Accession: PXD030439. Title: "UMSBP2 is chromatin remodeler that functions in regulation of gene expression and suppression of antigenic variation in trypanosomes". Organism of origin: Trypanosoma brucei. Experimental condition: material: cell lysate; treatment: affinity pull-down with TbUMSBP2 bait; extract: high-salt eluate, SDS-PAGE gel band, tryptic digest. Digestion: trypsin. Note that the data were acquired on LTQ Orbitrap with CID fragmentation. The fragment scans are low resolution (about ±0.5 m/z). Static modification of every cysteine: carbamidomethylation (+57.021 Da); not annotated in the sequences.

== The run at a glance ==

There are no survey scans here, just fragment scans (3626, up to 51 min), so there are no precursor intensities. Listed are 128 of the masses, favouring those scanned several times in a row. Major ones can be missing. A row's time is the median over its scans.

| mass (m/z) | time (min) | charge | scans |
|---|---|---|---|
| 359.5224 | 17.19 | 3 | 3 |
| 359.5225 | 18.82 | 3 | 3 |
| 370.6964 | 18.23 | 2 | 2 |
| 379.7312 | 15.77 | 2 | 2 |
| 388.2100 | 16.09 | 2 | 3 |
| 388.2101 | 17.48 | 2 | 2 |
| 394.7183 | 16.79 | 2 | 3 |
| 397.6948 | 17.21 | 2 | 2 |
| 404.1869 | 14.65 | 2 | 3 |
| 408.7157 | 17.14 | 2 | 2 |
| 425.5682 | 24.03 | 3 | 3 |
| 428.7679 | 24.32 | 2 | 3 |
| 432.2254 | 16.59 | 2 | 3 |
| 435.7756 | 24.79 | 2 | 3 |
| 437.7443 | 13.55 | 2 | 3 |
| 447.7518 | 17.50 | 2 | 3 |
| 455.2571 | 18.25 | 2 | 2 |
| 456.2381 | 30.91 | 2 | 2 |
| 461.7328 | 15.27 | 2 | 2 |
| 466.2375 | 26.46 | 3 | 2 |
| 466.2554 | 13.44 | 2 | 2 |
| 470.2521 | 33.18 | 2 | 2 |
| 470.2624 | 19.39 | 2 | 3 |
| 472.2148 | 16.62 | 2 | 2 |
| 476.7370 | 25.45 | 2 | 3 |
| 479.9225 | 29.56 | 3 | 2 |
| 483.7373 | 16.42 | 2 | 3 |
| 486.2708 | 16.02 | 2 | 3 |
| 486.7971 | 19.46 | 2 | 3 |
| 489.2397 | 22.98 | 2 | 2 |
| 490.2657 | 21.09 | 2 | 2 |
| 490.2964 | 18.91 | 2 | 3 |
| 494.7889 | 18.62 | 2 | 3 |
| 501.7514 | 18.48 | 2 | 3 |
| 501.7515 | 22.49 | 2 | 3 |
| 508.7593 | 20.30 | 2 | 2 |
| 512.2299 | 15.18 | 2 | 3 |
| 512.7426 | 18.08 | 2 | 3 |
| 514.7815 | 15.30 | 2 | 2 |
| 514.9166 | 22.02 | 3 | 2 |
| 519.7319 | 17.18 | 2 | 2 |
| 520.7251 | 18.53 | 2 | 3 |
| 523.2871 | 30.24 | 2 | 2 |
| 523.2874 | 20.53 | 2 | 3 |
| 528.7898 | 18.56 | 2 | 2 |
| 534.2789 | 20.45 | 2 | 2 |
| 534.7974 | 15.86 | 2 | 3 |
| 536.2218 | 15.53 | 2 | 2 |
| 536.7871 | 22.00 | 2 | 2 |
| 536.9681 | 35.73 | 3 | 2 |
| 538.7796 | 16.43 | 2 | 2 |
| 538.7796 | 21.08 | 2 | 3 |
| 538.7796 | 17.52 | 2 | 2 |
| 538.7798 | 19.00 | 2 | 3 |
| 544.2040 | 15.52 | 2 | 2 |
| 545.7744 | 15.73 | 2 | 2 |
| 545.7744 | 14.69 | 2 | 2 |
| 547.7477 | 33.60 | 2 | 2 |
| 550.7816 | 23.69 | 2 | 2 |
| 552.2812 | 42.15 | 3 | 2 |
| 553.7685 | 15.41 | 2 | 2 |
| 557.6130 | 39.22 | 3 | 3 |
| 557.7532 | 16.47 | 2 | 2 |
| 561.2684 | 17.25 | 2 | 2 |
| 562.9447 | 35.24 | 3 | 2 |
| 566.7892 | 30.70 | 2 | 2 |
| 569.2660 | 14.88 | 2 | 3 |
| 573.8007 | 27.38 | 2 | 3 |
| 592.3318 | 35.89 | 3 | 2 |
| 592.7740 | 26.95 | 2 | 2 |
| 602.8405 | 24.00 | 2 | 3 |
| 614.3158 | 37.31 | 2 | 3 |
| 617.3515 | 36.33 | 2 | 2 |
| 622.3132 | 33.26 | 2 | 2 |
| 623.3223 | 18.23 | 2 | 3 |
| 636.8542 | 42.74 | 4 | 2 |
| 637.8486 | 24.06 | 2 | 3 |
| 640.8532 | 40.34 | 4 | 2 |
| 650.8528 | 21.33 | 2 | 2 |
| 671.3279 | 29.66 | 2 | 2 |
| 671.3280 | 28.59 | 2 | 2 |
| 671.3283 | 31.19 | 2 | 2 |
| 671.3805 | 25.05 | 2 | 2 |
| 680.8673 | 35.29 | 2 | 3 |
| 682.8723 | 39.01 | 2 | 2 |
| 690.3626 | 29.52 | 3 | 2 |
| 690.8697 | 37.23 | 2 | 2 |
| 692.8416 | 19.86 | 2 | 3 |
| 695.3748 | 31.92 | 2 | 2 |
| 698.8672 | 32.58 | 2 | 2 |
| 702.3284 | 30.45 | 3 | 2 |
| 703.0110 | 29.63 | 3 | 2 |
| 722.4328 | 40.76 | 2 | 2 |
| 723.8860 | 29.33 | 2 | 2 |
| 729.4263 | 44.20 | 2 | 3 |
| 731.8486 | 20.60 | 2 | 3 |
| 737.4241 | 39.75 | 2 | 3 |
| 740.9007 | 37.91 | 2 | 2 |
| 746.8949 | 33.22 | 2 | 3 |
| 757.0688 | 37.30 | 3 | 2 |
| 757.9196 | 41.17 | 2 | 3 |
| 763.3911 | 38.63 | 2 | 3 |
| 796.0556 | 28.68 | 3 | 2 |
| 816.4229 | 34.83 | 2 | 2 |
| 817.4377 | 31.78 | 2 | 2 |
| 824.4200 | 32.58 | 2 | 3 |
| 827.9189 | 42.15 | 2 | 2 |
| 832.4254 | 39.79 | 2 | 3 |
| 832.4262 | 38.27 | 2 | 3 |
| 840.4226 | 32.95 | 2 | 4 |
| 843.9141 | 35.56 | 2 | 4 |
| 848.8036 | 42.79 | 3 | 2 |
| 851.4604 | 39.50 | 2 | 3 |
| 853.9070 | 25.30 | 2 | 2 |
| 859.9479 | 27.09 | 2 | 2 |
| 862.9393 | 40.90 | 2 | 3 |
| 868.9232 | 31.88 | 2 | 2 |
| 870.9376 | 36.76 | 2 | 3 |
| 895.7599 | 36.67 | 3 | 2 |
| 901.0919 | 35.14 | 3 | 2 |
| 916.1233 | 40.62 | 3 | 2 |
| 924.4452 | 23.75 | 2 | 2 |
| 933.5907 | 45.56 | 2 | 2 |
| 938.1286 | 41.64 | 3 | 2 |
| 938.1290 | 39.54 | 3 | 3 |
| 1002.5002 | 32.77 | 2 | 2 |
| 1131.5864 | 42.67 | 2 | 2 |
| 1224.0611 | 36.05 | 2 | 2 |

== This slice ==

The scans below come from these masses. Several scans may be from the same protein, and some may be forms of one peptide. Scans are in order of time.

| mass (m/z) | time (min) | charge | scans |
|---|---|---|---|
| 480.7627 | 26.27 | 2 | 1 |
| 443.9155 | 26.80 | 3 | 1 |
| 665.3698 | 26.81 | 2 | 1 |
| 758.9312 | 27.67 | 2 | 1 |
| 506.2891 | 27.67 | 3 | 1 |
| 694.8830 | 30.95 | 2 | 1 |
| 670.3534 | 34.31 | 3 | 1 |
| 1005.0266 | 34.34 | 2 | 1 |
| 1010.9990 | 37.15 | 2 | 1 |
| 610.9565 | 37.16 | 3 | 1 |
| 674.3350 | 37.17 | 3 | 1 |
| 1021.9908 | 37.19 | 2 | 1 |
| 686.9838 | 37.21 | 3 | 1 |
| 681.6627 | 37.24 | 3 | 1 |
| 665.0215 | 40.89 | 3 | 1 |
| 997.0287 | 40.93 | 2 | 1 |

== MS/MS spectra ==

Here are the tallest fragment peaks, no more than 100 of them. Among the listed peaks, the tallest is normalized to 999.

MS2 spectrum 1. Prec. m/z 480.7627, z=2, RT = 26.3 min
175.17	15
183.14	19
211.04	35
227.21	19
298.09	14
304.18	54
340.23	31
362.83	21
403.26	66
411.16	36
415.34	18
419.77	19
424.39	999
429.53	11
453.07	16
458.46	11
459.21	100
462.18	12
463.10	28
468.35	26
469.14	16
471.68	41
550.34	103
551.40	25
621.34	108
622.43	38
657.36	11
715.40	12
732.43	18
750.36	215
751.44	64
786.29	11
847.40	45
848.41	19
Peak labels: 175.17 y1, 211.04 b2, 304.18 y2, 340.23 b3, 403.26 y3, 411.16 b4, 424.39 y7^2, 471.68 parent-18^2, 550.34 y4, 551.40 y4 isotope, 621.34 y5, 622.43 y5 isotope, 657.36 b6, 750.36 y6, 751.44 y6 isotope, 847.40 y7, 848.41 y7 isotope
Assignment: LPEAFVER
Confidence: almost certain, 99%
Alternatives: n/a

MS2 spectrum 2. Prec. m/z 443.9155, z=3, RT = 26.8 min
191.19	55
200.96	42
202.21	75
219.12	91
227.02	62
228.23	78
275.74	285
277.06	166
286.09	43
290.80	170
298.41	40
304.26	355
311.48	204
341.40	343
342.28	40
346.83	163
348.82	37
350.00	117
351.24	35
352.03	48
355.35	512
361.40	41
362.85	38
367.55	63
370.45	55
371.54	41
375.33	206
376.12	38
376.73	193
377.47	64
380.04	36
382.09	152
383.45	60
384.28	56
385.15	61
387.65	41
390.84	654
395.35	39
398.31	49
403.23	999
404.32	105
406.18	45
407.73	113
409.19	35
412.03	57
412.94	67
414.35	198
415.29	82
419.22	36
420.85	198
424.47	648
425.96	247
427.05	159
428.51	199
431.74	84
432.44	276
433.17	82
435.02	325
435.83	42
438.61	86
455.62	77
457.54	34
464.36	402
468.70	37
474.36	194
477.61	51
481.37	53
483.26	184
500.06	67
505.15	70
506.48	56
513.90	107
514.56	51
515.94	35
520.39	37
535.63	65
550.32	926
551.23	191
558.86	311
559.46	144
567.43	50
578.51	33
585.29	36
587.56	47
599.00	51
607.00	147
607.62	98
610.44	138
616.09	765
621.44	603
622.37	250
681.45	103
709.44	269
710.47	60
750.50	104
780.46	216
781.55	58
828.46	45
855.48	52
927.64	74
Compared with scan 1, this peptide measures about 369.21 Da heavier. Recurring here: that scan's y2, y3, y4, y5, y6 and y7^2. Moved by the same mass: that scan's b3 to 709.44 (b6 here), b4 to 780.46 (b7 here).
Peak labels: 275.74 y4^2, 290.80 b5^2, 304.26 y2, 311.48 y5^2, 355.35 b6^2, 390.84 b7^2, 403.23 y3, 404.32 y3 isotope, 424.47 y7^2, 464.36 b8^2, 483.26 b4, 513.90 b9^2, 550.32 y4, 551.23 y4 isotope, 558.86 y9^2, 607.00 y10-18^2, 616.09 y10^2, 621.44 y5, 622.37 y5 isotope, 709.44 b6, 710.47 b6 isotope, 750.50 y6, 780.46 b7, 781.55 b7 isotope, 927.64 b8
Assignment: VNRLPEAFVER
Confidence: almost certain, 99%
Alternatives: n/a

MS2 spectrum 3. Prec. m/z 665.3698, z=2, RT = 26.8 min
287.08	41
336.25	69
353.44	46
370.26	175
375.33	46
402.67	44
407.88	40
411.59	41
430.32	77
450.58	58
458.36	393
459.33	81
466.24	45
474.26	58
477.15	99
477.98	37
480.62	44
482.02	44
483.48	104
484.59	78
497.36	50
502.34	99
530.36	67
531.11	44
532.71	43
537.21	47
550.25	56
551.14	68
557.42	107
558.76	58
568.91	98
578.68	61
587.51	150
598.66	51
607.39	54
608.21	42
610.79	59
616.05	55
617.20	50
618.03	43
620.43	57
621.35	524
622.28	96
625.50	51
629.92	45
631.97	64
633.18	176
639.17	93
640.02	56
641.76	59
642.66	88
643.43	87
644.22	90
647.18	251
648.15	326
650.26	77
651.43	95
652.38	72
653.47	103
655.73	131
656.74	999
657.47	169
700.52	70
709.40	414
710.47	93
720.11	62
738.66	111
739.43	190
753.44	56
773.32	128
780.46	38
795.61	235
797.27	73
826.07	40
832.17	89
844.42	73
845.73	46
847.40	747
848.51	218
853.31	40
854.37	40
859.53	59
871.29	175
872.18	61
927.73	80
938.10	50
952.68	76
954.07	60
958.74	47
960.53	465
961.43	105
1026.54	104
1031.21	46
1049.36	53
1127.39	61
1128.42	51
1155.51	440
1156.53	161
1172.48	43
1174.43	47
The same neutral mass as scan 2, at another charge and at about the same time. Shared peaks include scan 2's b6, b7, y4 and y5.
Peak labels: 370.26 b3, 466.24 b4-17, 550.25 y4, 621.35 y5, 622.28 y5 isotope, 656.74 parent-18^2, 709.40 b6, 710.47 b6 isotope, 780.46 b7, 847.40 y7, 848.51 y7 isotope, 960.53 y8, 961.43 y8 isotope, 1026.54 b9, 1155.51 b10, 1156.53 b10 isotope
Assignment: VNRLPEAFVER
Confidence: almost certain, 99%
Alternatives: n/a

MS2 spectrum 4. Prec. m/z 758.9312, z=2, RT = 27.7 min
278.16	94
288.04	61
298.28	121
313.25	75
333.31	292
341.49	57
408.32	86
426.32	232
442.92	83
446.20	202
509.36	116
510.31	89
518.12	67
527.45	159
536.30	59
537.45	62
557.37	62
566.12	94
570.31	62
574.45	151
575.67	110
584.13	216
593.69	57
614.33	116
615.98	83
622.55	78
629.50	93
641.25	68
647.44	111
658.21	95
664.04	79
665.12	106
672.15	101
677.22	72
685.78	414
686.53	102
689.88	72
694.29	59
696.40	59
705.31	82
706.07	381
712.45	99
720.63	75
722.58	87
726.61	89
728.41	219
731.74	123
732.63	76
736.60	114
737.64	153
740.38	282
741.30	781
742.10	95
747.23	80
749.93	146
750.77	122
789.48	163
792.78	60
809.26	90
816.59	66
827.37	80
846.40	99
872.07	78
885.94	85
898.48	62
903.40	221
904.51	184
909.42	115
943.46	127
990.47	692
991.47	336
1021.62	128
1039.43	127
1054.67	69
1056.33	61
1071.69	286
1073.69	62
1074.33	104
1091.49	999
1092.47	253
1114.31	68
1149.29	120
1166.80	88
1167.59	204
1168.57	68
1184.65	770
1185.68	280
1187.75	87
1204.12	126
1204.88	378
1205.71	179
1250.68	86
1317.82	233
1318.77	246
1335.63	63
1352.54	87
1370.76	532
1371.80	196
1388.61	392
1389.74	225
Peak labels: 313.25 b3, 333.31 y2, 408.32 b4-18, 426.32 b4, 446.20 y3, 509.36 b5-18, 527.45 b5, 557.37 y4-17, 574.45 y4, 614.33 b6, 685.78 b12^2 or y12-18^2, 728.41 b7, 749.93 parent-18^2, 789.48 y6, 903.40 y7, 943.46 b9, 990.47 y8, 991.47 y8 isotope, 1054.67 b10-17, 1071.69 b10, 1073.69 y9-18, 1091.49 y9, 1092.47 y9 isotope, 1167.59 b11-17, 1168.57 b11-17 isotope, 1184.65 b11, 1185.68 b11 isotope, 1204.88 y10, 1205.71 y10 isotope, 1317.82 y11, 1370.76 b12, 1371.80 b12 isotope, 1388.61 y12, 1389.74 y12 isotope
Assignment: KALLTSNSQQLWK
Confidence: almost certain, 99%
Alternatives: n/a

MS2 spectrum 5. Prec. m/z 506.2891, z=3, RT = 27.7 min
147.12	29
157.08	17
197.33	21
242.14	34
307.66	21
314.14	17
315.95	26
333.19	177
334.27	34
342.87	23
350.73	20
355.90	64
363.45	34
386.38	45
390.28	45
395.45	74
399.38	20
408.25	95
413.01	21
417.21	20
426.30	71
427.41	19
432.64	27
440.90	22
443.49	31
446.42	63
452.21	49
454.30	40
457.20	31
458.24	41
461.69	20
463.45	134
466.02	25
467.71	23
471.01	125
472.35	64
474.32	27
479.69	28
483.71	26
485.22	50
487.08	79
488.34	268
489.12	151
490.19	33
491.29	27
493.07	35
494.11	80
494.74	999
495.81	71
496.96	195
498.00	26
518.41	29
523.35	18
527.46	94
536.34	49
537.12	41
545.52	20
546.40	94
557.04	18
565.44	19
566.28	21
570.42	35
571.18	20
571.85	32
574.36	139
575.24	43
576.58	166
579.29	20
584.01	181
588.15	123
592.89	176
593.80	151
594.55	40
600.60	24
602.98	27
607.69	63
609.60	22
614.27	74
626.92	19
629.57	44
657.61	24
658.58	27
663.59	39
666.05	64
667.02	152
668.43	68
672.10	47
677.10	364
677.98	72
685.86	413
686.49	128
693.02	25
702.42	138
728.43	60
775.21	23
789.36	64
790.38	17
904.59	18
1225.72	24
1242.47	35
The same neutral mass as scan 4, in a different charge state and at about the same time. Shared peaks include that scan's b4, b7, y2, y3, y4 and y6.
Peak labels: 147.12 y1, 333.19 y2, 408.25 b8^2 or b4-18, 426.30 b4, 427.41 b4 isotope, 446.42 y3, 463.45 b9-18^2, 472.35 b9^2, 527.46 b5 or b10-18^2, 536.34 b10^2, 546.40 y9^2, 574.36 y4, 575.24 y4 isotope, 584.01 b11-18^2, 592.89 b11^2, 602.98 y10^2, 677.10 b12-18^2, 685.86 b12^2, 702.42 y5, 728.43 b7, 789.36 y6, 790.38 y6 isotope
Assignment: KALLTSNSQQLWK
Confidence: almost certain, 99%
Alternatives: n/a

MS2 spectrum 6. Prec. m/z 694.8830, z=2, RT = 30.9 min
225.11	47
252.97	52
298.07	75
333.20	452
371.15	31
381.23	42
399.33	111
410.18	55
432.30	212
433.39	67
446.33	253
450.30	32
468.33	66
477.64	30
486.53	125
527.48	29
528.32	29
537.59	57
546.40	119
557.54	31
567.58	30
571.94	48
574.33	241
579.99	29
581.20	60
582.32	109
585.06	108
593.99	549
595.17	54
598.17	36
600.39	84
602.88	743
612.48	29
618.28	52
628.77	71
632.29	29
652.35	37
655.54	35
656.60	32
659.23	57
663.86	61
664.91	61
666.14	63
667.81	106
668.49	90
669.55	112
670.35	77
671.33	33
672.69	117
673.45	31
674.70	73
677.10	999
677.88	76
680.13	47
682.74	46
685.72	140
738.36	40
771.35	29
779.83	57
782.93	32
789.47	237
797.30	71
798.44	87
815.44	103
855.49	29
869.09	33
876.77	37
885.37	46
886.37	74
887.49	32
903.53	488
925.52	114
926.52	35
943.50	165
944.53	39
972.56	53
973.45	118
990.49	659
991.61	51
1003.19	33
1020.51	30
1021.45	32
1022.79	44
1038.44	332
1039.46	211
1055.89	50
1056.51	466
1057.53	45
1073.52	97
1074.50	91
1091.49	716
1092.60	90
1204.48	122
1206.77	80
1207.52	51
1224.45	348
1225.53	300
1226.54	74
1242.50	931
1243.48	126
Compared with scan 5, the neutral mass is about 128.09 Da lighter. Shared peaks include that scan's y2, y3, y4, y6, y9^2 and y10^2. Moved by the same mass: scan 5's b4 to 298.07 (b3 here), b7 to 600.39 (b6 here).
Peak labels: 298.07 b3, 333.20 y2, 381.23 b4-18, 399.33 b4, 446.33 y3, 468.33 b5-18, 486.53 b5, 546.40 y9^2, 574.33 y4, 582.32 b6-18, 593.99 y10-18^2, 600.39 b6, 602.88 y10^2, 685.72 parent-18^2, 771.35 y6-18, 789.47 y6, 798.44 b8-17, 815.44 b8, 885.37 y7-18, 903.53 y7, 925.52 b9-18, 943.50 b9, 944.53 b9 isotope, 972.56 y8-18, 973.45 y8-17, 990.49 y8, 991.61 y8 isotope, 1056.51 b10, 1057.53 b10 isotope, 1073.52 y9-18, 1091.49 y9, 1092.60 y9 isotope, 1204.48 y10, 1242.50 b11, 1243.48 b11 isotope
Assignment: ALLTSNSQQLWK
Confidence: almost certain, 99%
Alternatives: n/a

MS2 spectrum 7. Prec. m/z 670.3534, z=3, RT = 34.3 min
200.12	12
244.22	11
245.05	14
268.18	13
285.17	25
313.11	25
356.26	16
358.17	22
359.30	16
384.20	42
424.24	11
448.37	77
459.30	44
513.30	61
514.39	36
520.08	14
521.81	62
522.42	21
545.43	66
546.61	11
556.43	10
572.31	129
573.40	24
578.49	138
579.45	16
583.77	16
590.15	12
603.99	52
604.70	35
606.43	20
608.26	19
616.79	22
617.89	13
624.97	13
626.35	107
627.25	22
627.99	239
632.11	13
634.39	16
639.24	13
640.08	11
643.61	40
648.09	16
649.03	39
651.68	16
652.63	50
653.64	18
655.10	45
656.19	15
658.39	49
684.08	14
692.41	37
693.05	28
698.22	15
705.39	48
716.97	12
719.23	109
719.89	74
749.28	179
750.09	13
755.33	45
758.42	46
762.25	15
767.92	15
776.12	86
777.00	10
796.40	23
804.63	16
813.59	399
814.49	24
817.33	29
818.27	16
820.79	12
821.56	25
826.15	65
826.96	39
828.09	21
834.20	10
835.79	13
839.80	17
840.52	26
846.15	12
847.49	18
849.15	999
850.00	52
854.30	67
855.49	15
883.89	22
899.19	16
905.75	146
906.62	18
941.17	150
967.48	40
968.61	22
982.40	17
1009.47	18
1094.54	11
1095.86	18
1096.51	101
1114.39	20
Peak labels: 285.17 a4, 313.11 b4, 358.17 y3, 384.20 b5, 448.37 y8^2, 459.30 y4, 513.30 b6, 521.81 y9^2, 572.31 y5, 573.40 y5 isotope, 578.49 y10^2, 626.35 b7 or b12^2, 627.99 y11^2 or y17^3, 692.41 y12^2, 719.23 b14^2, 749.28 y13^2, 755.33 b8, 758.42 y7, 776.12 b15^2, 813.59 y14^2, 849.15 y15^2, 905.75 y16^2, 941.17 y17^2, 1096.51 b11-18
Assignment: GAAIAELEVLM[Oxidation]HGEITNPK
Confidence: almost certain, 99%
Alternatives: n/a

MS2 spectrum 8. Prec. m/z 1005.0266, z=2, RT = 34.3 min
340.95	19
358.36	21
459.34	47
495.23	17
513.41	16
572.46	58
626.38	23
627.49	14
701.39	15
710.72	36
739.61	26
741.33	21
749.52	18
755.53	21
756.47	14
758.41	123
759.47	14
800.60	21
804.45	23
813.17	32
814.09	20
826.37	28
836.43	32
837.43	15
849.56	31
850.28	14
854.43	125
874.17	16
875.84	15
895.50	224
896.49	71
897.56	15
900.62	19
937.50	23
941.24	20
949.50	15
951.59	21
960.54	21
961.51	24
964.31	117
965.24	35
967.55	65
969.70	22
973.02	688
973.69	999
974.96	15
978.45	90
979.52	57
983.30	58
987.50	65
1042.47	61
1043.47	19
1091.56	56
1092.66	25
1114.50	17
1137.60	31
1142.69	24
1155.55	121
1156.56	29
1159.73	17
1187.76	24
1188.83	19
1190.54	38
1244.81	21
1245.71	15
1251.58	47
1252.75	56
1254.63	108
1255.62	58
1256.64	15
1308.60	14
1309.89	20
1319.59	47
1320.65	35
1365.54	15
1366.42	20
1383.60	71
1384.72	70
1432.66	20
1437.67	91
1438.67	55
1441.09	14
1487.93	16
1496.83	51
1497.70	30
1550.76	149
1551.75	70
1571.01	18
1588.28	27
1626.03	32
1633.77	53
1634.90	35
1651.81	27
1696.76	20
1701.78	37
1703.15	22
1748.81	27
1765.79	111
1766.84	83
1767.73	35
Same neutral mass as scan 7, at another charge and at about the same time. Shared peaks include that scan's y4, y5 and y7.
Peak labels: 459.34 y4, 495.23 b6-18, 572.46 y5, 626.38 b7, 701.39 y6, 741.33 y7-17, 758.41 y7, 759.47 y7 isotope, 836.43 b9-18, 837.43 b9-18 isotope, 854.43 b9, 895.50 y8, 896.49 y8 isotope, 949.50 b10-18, 967.55 b10, 1042.47 y9, 1043.47 y9 isotope, 1137.60 y10-18, 1155.55 y10, 1156.56 y10 isotope, 1251.58 b12, 1254.63 y11, 1255.62 y11 isotope, 1308.60 b13, 1383.60 y12, 1384.72 y12 isotope, 1437.67 b14, 1438.67 b14 isotope, 1496.83 y13, 1497.70 y13 isotope, 1550.76 b15, 1551.75 b15 isotope, 1633.77 b16-18, 1634.90 b16-18 isotope, 1651.81 b16, 1748.81 b17-17, 1765.79 b17, 1766.84 b17 isotope
Assignment: GAAIAELEVLM[Oxidation]HGEITNPK
Confidence: almost certain, 99%
Alternatives: n/a

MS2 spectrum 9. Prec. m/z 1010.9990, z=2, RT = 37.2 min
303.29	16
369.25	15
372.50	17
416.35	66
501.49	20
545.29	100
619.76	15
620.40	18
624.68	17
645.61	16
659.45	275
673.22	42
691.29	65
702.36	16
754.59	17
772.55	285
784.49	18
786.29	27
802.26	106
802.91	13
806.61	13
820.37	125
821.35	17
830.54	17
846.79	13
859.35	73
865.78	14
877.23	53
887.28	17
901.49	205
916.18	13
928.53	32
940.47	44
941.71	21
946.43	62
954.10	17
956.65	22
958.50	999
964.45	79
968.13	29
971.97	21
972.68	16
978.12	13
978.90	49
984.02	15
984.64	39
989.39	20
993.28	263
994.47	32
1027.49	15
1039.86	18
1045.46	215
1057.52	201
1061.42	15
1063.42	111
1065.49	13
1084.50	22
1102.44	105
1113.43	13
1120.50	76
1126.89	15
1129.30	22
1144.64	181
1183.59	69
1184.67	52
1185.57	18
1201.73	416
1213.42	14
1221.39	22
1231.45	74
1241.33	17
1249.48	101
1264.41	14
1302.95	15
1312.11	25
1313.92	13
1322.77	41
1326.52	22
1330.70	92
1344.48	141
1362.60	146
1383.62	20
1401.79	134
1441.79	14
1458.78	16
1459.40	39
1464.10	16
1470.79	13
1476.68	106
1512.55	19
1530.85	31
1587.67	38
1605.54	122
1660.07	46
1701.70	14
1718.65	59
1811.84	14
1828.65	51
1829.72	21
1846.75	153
Peak labels: 416.35 y3, 545.29 y4, 659.45 y5, 673.22 b6-18, 691.29 b6, 772.55 y6, 802.26 b7-18, 820.37 b7, 821.35 b7 isotope, 859.35 b8-18, 901.49 y7, 940.47 y8-18, 946.43 b9-18, 958.50 y8, 964.45 b9, 1045.46 b10-18, 1057.52 y9, 1063.42 b10, 1102.44 b11-18, 1120.50 b11, 1144.64 y10, 1183.59 y11-18, 1201.73 y11, 1231.45 b12-18, 1249.48 b12, 1330.70 y12, 1362.60 b13, 1383.62 y13-18, 1401.79 y13, 1476.68 b14, 1530.85 y14, 1587.67 b15-18, 1605.54 b15, 1846.75 b17
Assignment: TFIEEAEGSVGELNELQR
Confidence: almost certain, 99%
Alternatives: n/a

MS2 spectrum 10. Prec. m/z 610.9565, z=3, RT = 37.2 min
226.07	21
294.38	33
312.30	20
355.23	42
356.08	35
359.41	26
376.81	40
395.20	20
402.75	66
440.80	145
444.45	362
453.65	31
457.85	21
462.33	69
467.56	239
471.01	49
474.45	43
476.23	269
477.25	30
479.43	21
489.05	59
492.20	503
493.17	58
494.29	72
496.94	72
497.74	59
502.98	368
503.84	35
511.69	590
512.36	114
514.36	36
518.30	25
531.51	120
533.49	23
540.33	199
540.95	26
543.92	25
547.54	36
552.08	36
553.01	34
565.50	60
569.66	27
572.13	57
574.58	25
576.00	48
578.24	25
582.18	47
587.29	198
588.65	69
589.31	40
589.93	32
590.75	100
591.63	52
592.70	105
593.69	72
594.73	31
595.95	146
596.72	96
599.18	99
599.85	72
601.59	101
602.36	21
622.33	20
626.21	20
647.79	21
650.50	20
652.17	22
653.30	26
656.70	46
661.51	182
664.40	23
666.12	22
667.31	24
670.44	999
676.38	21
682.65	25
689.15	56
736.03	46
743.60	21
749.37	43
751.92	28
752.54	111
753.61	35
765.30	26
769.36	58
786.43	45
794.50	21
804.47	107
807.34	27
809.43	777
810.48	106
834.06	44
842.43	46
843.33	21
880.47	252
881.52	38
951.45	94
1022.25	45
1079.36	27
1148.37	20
Peak labels: 395.20 y3, 440.80 y8^2, 467.56 b7-18^2 or b7-17^2, 476.23 b7^2, 492.20 y4, 493.17 y4 isotope, 502.98 b8-18^2, 511.69 b8^2, 531.51 b9-18^2, 540.33 b9^2, 587.29 y5-18, 661.51 b11-18^2, 670.44 b11^2, 689.15 b5, 752.54 y6, 753.61 y6 isotope, 804.47 b6, 809.43 y7, 810.48 y7 isotope, 880.47 y8, 881.52 y8 isotope, 951.45 b7, 1079.36 b9
Assignment: CREENDFAGFLPTFK
Confidence: almost certain, 99%
Alternatives: n/a

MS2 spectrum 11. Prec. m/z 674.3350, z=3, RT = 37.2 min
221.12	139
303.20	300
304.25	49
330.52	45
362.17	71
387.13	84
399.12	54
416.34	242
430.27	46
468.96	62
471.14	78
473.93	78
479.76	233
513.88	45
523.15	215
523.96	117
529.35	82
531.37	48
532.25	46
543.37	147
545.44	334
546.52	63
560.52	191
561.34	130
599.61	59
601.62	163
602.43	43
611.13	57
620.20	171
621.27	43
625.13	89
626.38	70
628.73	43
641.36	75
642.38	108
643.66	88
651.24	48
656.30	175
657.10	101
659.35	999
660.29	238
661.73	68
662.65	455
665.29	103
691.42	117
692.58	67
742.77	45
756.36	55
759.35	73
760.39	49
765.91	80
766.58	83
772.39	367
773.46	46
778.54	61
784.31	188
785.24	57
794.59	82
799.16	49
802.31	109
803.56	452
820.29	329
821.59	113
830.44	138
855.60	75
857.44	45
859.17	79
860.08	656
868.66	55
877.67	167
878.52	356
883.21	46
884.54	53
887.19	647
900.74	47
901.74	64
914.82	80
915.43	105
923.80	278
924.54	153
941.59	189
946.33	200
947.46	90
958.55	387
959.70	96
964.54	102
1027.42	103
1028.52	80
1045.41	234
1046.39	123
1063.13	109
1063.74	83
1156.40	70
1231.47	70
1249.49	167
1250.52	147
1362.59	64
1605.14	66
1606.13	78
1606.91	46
The same neutral mass as scan 9, in a different charge state and at about the same time. The peaks in common include scan 9's b9, b12, b13, y3, y4, y5, y6 and y8.
Peak labels: 221.12 a2, 303.20 y2, 362.17 b3, 416.34 y3, 479.76 y8^2, 529.35 y9^2, 545.44 y4, 546.52 y4 isotope, 601.62 y11^2, 620.20 b5, 621.27 b5 isotope, 625.13 b12^2, 641.36 y5-18, 642.38 y5-17, 659.35 y5, 660.29 y5 isotope, 691.42 b6, 692.58 b6 isotope, 765.91 y14^2, 772.39 y6, 773.46 y6 isotope, 794.59 b15-18^2, 802.31 b7-18, 803.56 b15^2, 820.29 b7, 821.59 y15-18^2, 830.44 y15^2, 860.08 b16^2, 884.54 y7-17, 887.19 y16^2, 923.80 b17^2, 946.33 b9-18, 947.46 b9-18 isotope, 958.55 y8, 959.70 y8 isotope, 964.54 b9, 1045.41 b10-18, 1046.39 b10-18 isotope, 1231.47 b12-18, 1249.49 b12, 1250.52 b12 isotope, 1362.59 b13
Assignment: TFIEEAEGSVGELNELQR
Confidence: almost certain, 99%
Alternatives: n/a

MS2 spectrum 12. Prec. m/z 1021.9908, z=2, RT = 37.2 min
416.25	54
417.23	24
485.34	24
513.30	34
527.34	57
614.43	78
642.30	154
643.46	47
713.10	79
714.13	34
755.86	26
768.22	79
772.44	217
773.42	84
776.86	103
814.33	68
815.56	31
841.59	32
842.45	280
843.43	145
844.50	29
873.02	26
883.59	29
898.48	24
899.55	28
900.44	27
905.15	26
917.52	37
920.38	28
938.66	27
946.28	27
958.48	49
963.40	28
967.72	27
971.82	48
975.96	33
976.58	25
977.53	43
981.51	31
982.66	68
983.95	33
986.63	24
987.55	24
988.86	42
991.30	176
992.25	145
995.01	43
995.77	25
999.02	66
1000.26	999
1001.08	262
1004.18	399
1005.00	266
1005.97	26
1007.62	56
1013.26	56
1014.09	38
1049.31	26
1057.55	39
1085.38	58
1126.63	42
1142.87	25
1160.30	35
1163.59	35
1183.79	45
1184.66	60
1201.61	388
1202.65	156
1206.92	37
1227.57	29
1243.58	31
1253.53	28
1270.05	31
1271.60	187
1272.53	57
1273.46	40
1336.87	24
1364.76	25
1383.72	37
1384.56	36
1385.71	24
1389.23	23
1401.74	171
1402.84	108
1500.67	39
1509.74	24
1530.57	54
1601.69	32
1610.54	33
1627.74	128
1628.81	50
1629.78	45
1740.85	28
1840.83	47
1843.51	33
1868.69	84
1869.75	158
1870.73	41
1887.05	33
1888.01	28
Compared with scan 9, this peptide measures about 21.98 Da heavier. Recurring here: that scan's y3, y6, y8, y11 and y13. Shifted by that mass: that scan's b7 to 842.45, b12 to 1271.60, b15 to 1627.74, b17 to 1868.69.
Peak labels: 416.25 y3, 485.34 a4, 513.30 b4, 527.34 y4-18, 642.30 b5, 643.46 b5 isotope, 772.44 y6, 773.42 y6 isotope, 814.33 a7, 842.45 b7, 843.43 b7 isotope, 958.48 y8, 1126.63 y10-18, 1184.66 y11-17, 1201.61 y11, 1202.65 y11 isotope, 1243.58 a12, 1253.53 b12-18, 1271.60 b12, 1272.53 b12 isotope, 1383.72 y13-18, 1401.74 y13, 1402.84 y13 isotope, 1627.74 b15, 1628.81 b15 isotope, 1740.85 b16, 1868.69 b17
Assignment: TFIEEAEGSVGELNELQR, carrying a sodium ion in place of a proton (+21.982 Da) at an undetermined site
Confidence: highly likely, 90%
Alternatives: n/a

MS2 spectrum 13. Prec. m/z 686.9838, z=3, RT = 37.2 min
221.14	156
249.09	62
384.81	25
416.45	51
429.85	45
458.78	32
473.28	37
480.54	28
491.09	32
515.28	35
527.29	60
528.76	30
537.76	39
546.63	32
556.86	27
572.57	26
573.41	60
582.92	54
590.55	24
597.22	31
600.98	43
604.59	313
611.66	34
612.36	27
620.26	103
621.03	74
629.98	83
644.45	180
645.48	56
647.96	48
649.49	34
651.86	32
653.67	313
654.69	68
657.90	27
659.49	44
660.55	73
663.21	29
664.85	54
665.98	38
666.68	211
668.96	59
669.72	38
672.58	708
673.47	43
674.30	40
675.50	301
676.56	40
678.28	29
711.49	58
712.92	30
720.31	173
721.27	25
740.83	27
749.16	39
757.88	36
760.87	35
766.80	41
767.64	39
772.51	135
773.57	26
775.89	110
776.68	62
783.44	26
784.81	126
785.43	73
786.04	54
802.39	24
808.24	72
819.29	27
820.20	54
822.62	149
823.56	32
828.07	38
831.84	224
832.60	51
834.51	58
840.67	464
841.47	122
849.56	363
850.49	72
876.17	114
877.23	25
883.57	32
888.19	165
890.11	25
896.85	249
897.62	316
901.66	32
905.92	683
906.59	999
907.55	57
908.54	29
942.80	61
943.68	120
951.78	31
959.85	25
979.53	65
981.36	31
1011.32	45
Compared with scan 11, this peptide measures about 37.95 Da heavier. Recurring here: scan 11's b5, y5 and y6. Moved by the same mass, divided by the ion's charge: scan 11's b12^2 to 644.45, b15^2 to 822.62, y14^2 to 784.81, y15^2 to 849.56, y16^2 to 905.92.
Peak labels: 221.14 a2, 249.09 b2, 620.26 b5, 644.45 b12^2, 659.49 y5, 720.31 y13^2, 772.51 y6, 773.57 y6 isotope, 775.89 y14-18^2, 784.81 y14^2, 822.62 b15^2, 849.56 y15^2, 896.85 y16-18^2, 905.92 y16^2
Assignment: TFIEEAEGSVGELNELQR + a calcium ion in place of two protons (+37.947 Da) (site open)
Confidence: highly likely, 90%
Alternatives: n/a

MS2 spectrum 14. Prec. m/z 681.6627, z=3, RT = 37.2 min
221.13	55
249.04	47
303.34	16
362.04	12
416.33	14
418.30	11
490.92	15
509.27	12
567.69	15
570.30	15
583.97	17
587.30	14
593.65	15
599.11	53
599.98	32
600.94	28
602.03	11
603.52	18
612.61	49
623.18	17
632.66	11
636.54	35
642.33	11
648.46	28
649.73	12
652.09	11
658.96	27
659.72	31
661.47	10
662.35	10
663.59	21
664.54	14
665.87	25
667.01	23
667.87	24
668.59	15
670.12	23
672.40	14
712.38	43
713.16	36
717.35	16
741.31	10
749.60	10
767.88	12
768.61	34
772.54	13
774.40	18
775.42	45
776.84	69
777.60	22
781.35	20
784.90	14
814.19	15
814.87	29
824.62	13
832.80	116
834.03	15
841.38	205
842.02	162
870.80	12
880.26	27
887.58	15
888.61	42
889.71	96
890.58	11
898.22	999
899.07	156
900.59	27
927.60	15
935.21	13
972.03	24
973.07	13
Compared with scan 11, this peptide measures about 21.98 Da heavier. Recurring here: that scan's y5. Shifted by that mass, divided by the ion's charge: that scan's b7 to 842.02, y14^2 to 776.84, y15^2 to 841.38, y16^2 to 898.22.
Peak labels: 249.04 b2, 658.96 y5, 665.87 y12^2, 776.84 y14^2, 832.80 y15-17^2 or y15-18^2, 841.38 y15^2, 842.02 b7, 889.71 y16-17^2, 898.22 y16^2
Assignment: TFIEEAEGSVGELNELQR, carrying a sodium ion in place of a proton (+21.982 Da) at an undetermined site
Confidence: highly likely, 90%
Alternatives: n/a

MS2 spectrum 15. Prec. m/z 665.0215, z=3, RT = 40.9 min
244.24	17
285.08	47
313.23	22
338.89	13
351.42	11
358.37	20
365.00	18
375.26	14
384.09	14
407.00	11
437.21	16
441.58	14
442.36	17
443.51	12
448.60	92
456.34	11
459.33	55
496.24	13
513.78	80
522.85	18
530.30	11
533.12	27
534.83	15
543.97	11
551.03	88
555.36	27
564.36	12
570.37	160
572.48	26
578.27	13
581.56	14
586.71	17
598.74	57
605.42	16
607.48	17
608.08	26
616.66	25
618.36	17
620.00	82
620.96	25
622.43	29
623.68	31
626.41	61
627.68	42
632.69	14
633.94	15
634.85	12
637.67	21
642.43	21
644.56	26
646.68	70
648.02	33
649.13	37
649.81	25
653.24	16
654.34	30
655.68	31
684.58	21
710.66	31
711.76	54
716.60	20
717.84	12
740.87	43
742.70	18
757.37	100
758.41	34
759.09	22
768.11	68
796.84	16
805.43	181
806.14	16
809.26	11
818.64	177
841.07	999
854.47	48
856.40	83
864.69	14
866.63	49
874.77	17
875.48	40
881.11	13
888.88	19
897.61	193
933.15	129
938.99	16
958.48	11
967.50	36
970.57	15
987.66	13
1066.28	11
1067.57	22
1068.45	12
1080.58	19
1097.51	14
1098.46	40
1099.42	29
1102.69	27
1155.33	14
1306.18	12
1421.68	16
Relative to scan 7, this peptide measures about 16.00 Da lighter. Shared peaks include that scan's b4, y3, y4, y5 and y8^2. Moved by the same mass, divided by the ion's charge: that scan's b15^2 to 768.11, y9^2 to 513.78, y10^2 to 570.37, y13^2 to 740.87, y14^2 to 805.43.
Peak labels: 313.23 b4, 358.37 y3, 448.60 y8^2, 459.33 y4, 513.78 y9^2, 570.37 y10^2, 572.48 y5, 620.00 y11^2, 626.41 b7, 740.87 y13^2, 768.11 b15^2, 805.43 y14^2, 818.64 b16^2, 841.07 y15^2, 854.47 b9, 875.48 b17^2, 897.61 y16^2, 933.15 y17^2, 967.50 b10, 1098.46 b11, 1099.42 b11 isotope
Assignment: GAAIAELEVLMHGEITNPK
Confidence: almost certain, 99%
Alternatives: n/a

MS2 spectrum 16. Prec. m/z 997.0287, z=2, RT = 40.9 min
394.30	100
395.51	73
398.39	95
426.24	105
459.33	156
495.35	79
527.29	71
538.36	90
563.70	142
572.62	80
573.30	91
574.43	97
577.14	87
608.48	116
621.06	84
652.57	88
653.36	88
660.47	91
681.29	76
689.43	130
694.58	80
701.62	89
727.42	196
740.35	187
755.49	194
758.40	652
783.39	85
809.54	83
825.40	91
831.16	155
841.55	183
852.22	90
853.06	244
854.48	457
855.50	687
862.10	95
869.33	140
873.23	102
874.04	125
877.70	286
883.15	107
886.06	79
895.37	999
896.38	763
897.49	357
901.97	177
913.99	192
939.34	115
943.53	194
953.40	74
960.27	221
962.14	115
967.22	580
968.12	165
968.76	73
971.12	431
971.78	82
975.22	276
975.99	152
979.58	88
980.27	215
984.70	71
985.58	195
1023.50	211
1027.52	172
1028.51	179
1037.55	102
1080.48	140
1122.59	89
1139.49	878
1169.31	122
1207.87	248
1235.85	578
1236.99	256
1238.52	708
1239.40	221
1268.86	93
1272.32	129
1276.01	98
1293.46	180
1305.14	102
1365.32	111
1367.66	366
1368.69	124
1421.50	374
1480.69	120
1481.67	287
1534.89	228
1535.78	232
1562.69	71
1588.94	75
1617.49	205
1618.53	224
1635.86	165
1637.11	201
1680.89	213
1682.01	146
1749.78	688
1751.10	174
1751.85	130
Same neutral mass as scan 15, in a different charge state and at about the same time. Recurring here: scan 15's b9, b10 and y4.
Peak labels: 459.33 y4, 495.35 b6-18, 727.42 a8, 740.35 y7-18, 755.49 b8, 758.40 y7, 854.48 b9, 895.37 y8, 967.22 b10, 968.12 b10 isotope, 968.76 y18^2, 1080.48 b11-18, 1139.49 y10, 1238.52 y11, 1239.40 y11 isotope, 1367.66 y12, 1368.69 y12 isotope, 1421.50 b14, 1480.69 y13, 1534.89 b15, 1535.78 b15 isotope, 1635.86 b16, 1680.89 y15, 1682.01 y15 isotope, 1749.78 b17
Assignment: GAAIAELEVLMHGEITNPK
Confidence: almost certain, 99%
Alternatives: n/a

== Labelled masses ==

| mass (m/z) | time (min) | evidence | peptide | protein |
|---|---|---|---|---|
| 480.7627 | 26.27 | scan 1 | LPEAFVER | carboxypeptidase Taq (Q386R0) |
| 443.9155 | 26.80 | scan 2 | VNRLPEAFVER | carboxypeptidase Taq (Q386R0) |
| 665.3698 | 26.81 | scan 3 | VNRLPEAFVER | carboxypeptidase Taq (Q386R0) |
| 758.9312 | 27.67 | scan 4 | KALLTSNSQQLWK | carboxypeptidase Taq (Q386R0) |
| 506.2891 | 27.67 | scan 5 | KALLTSNSQQLWK | carboxypeptidase Taq (Q386R0) |
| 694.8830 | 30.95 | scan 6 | ALLTSNSQQLWK | carboxypeptidase Taq (Q386R0) |
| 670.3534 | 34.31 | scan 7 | GAAIAELEVLM[Oxidation]HGEITNPK | carboxypeptidase Taq (Q386R0) |
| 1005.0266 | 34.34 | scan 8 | GAAIAELEVLM[Oxidation]HGEITNPK | carboxypeptidase Taq (Q386R0) |
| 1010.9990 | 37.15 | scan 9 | TFIEEAEGSVGELNELQR | carboxypeptidase Taq (Q386R0) |
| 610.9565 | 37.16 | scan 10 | CREENDFAGFLPTFK | carboxypeptidase Taq (Q386R0) |
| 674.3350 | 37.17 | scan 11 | TFIEEAEGSVGELNELQR | carboxypeptidase Taq (Q386R0) |
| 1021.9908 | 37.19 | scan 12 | TFIEEAEGSVGELNELQR with a sodium ion in place of a proton (+21.982 Da); the site is not settled | carboxypeptidase Taq (Q386R0) |
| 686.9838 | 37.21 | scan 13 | TFIEEAEGSVGELNELQR with a calcium ion in place of two protons (+37.947 Da) (unlocalised) | carboxypeptidase Taq (Q386R0) |
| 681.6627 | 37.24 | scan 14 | TFIEEAEGSVGELNELQR with a sodium ion in place of a proton (+21.982 Da) (unlocalised) | carboxypeptidase Taq (Q386R0) |
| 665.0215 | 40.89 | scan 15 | GAAIAELEVLMHGEITNPK | carboxypeptidase Taq (Q386R0) |
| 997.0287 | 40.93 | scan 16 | GAAIAELEVLMHGEITNPK | carboxypeptidase Taq (Q386R0) |

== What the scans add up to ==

- Scans 1, 2, 3, 4, 5, 6, 7, 8, 9, 10, 11, 12, 13, 14, 15 and 16: 7 peptides of carboxypeptidase Taq (Tb11.02.0100, Q386R0). These scans cover residues 41-59, 62-79, 92-115 and 117-131 of its 503 residues.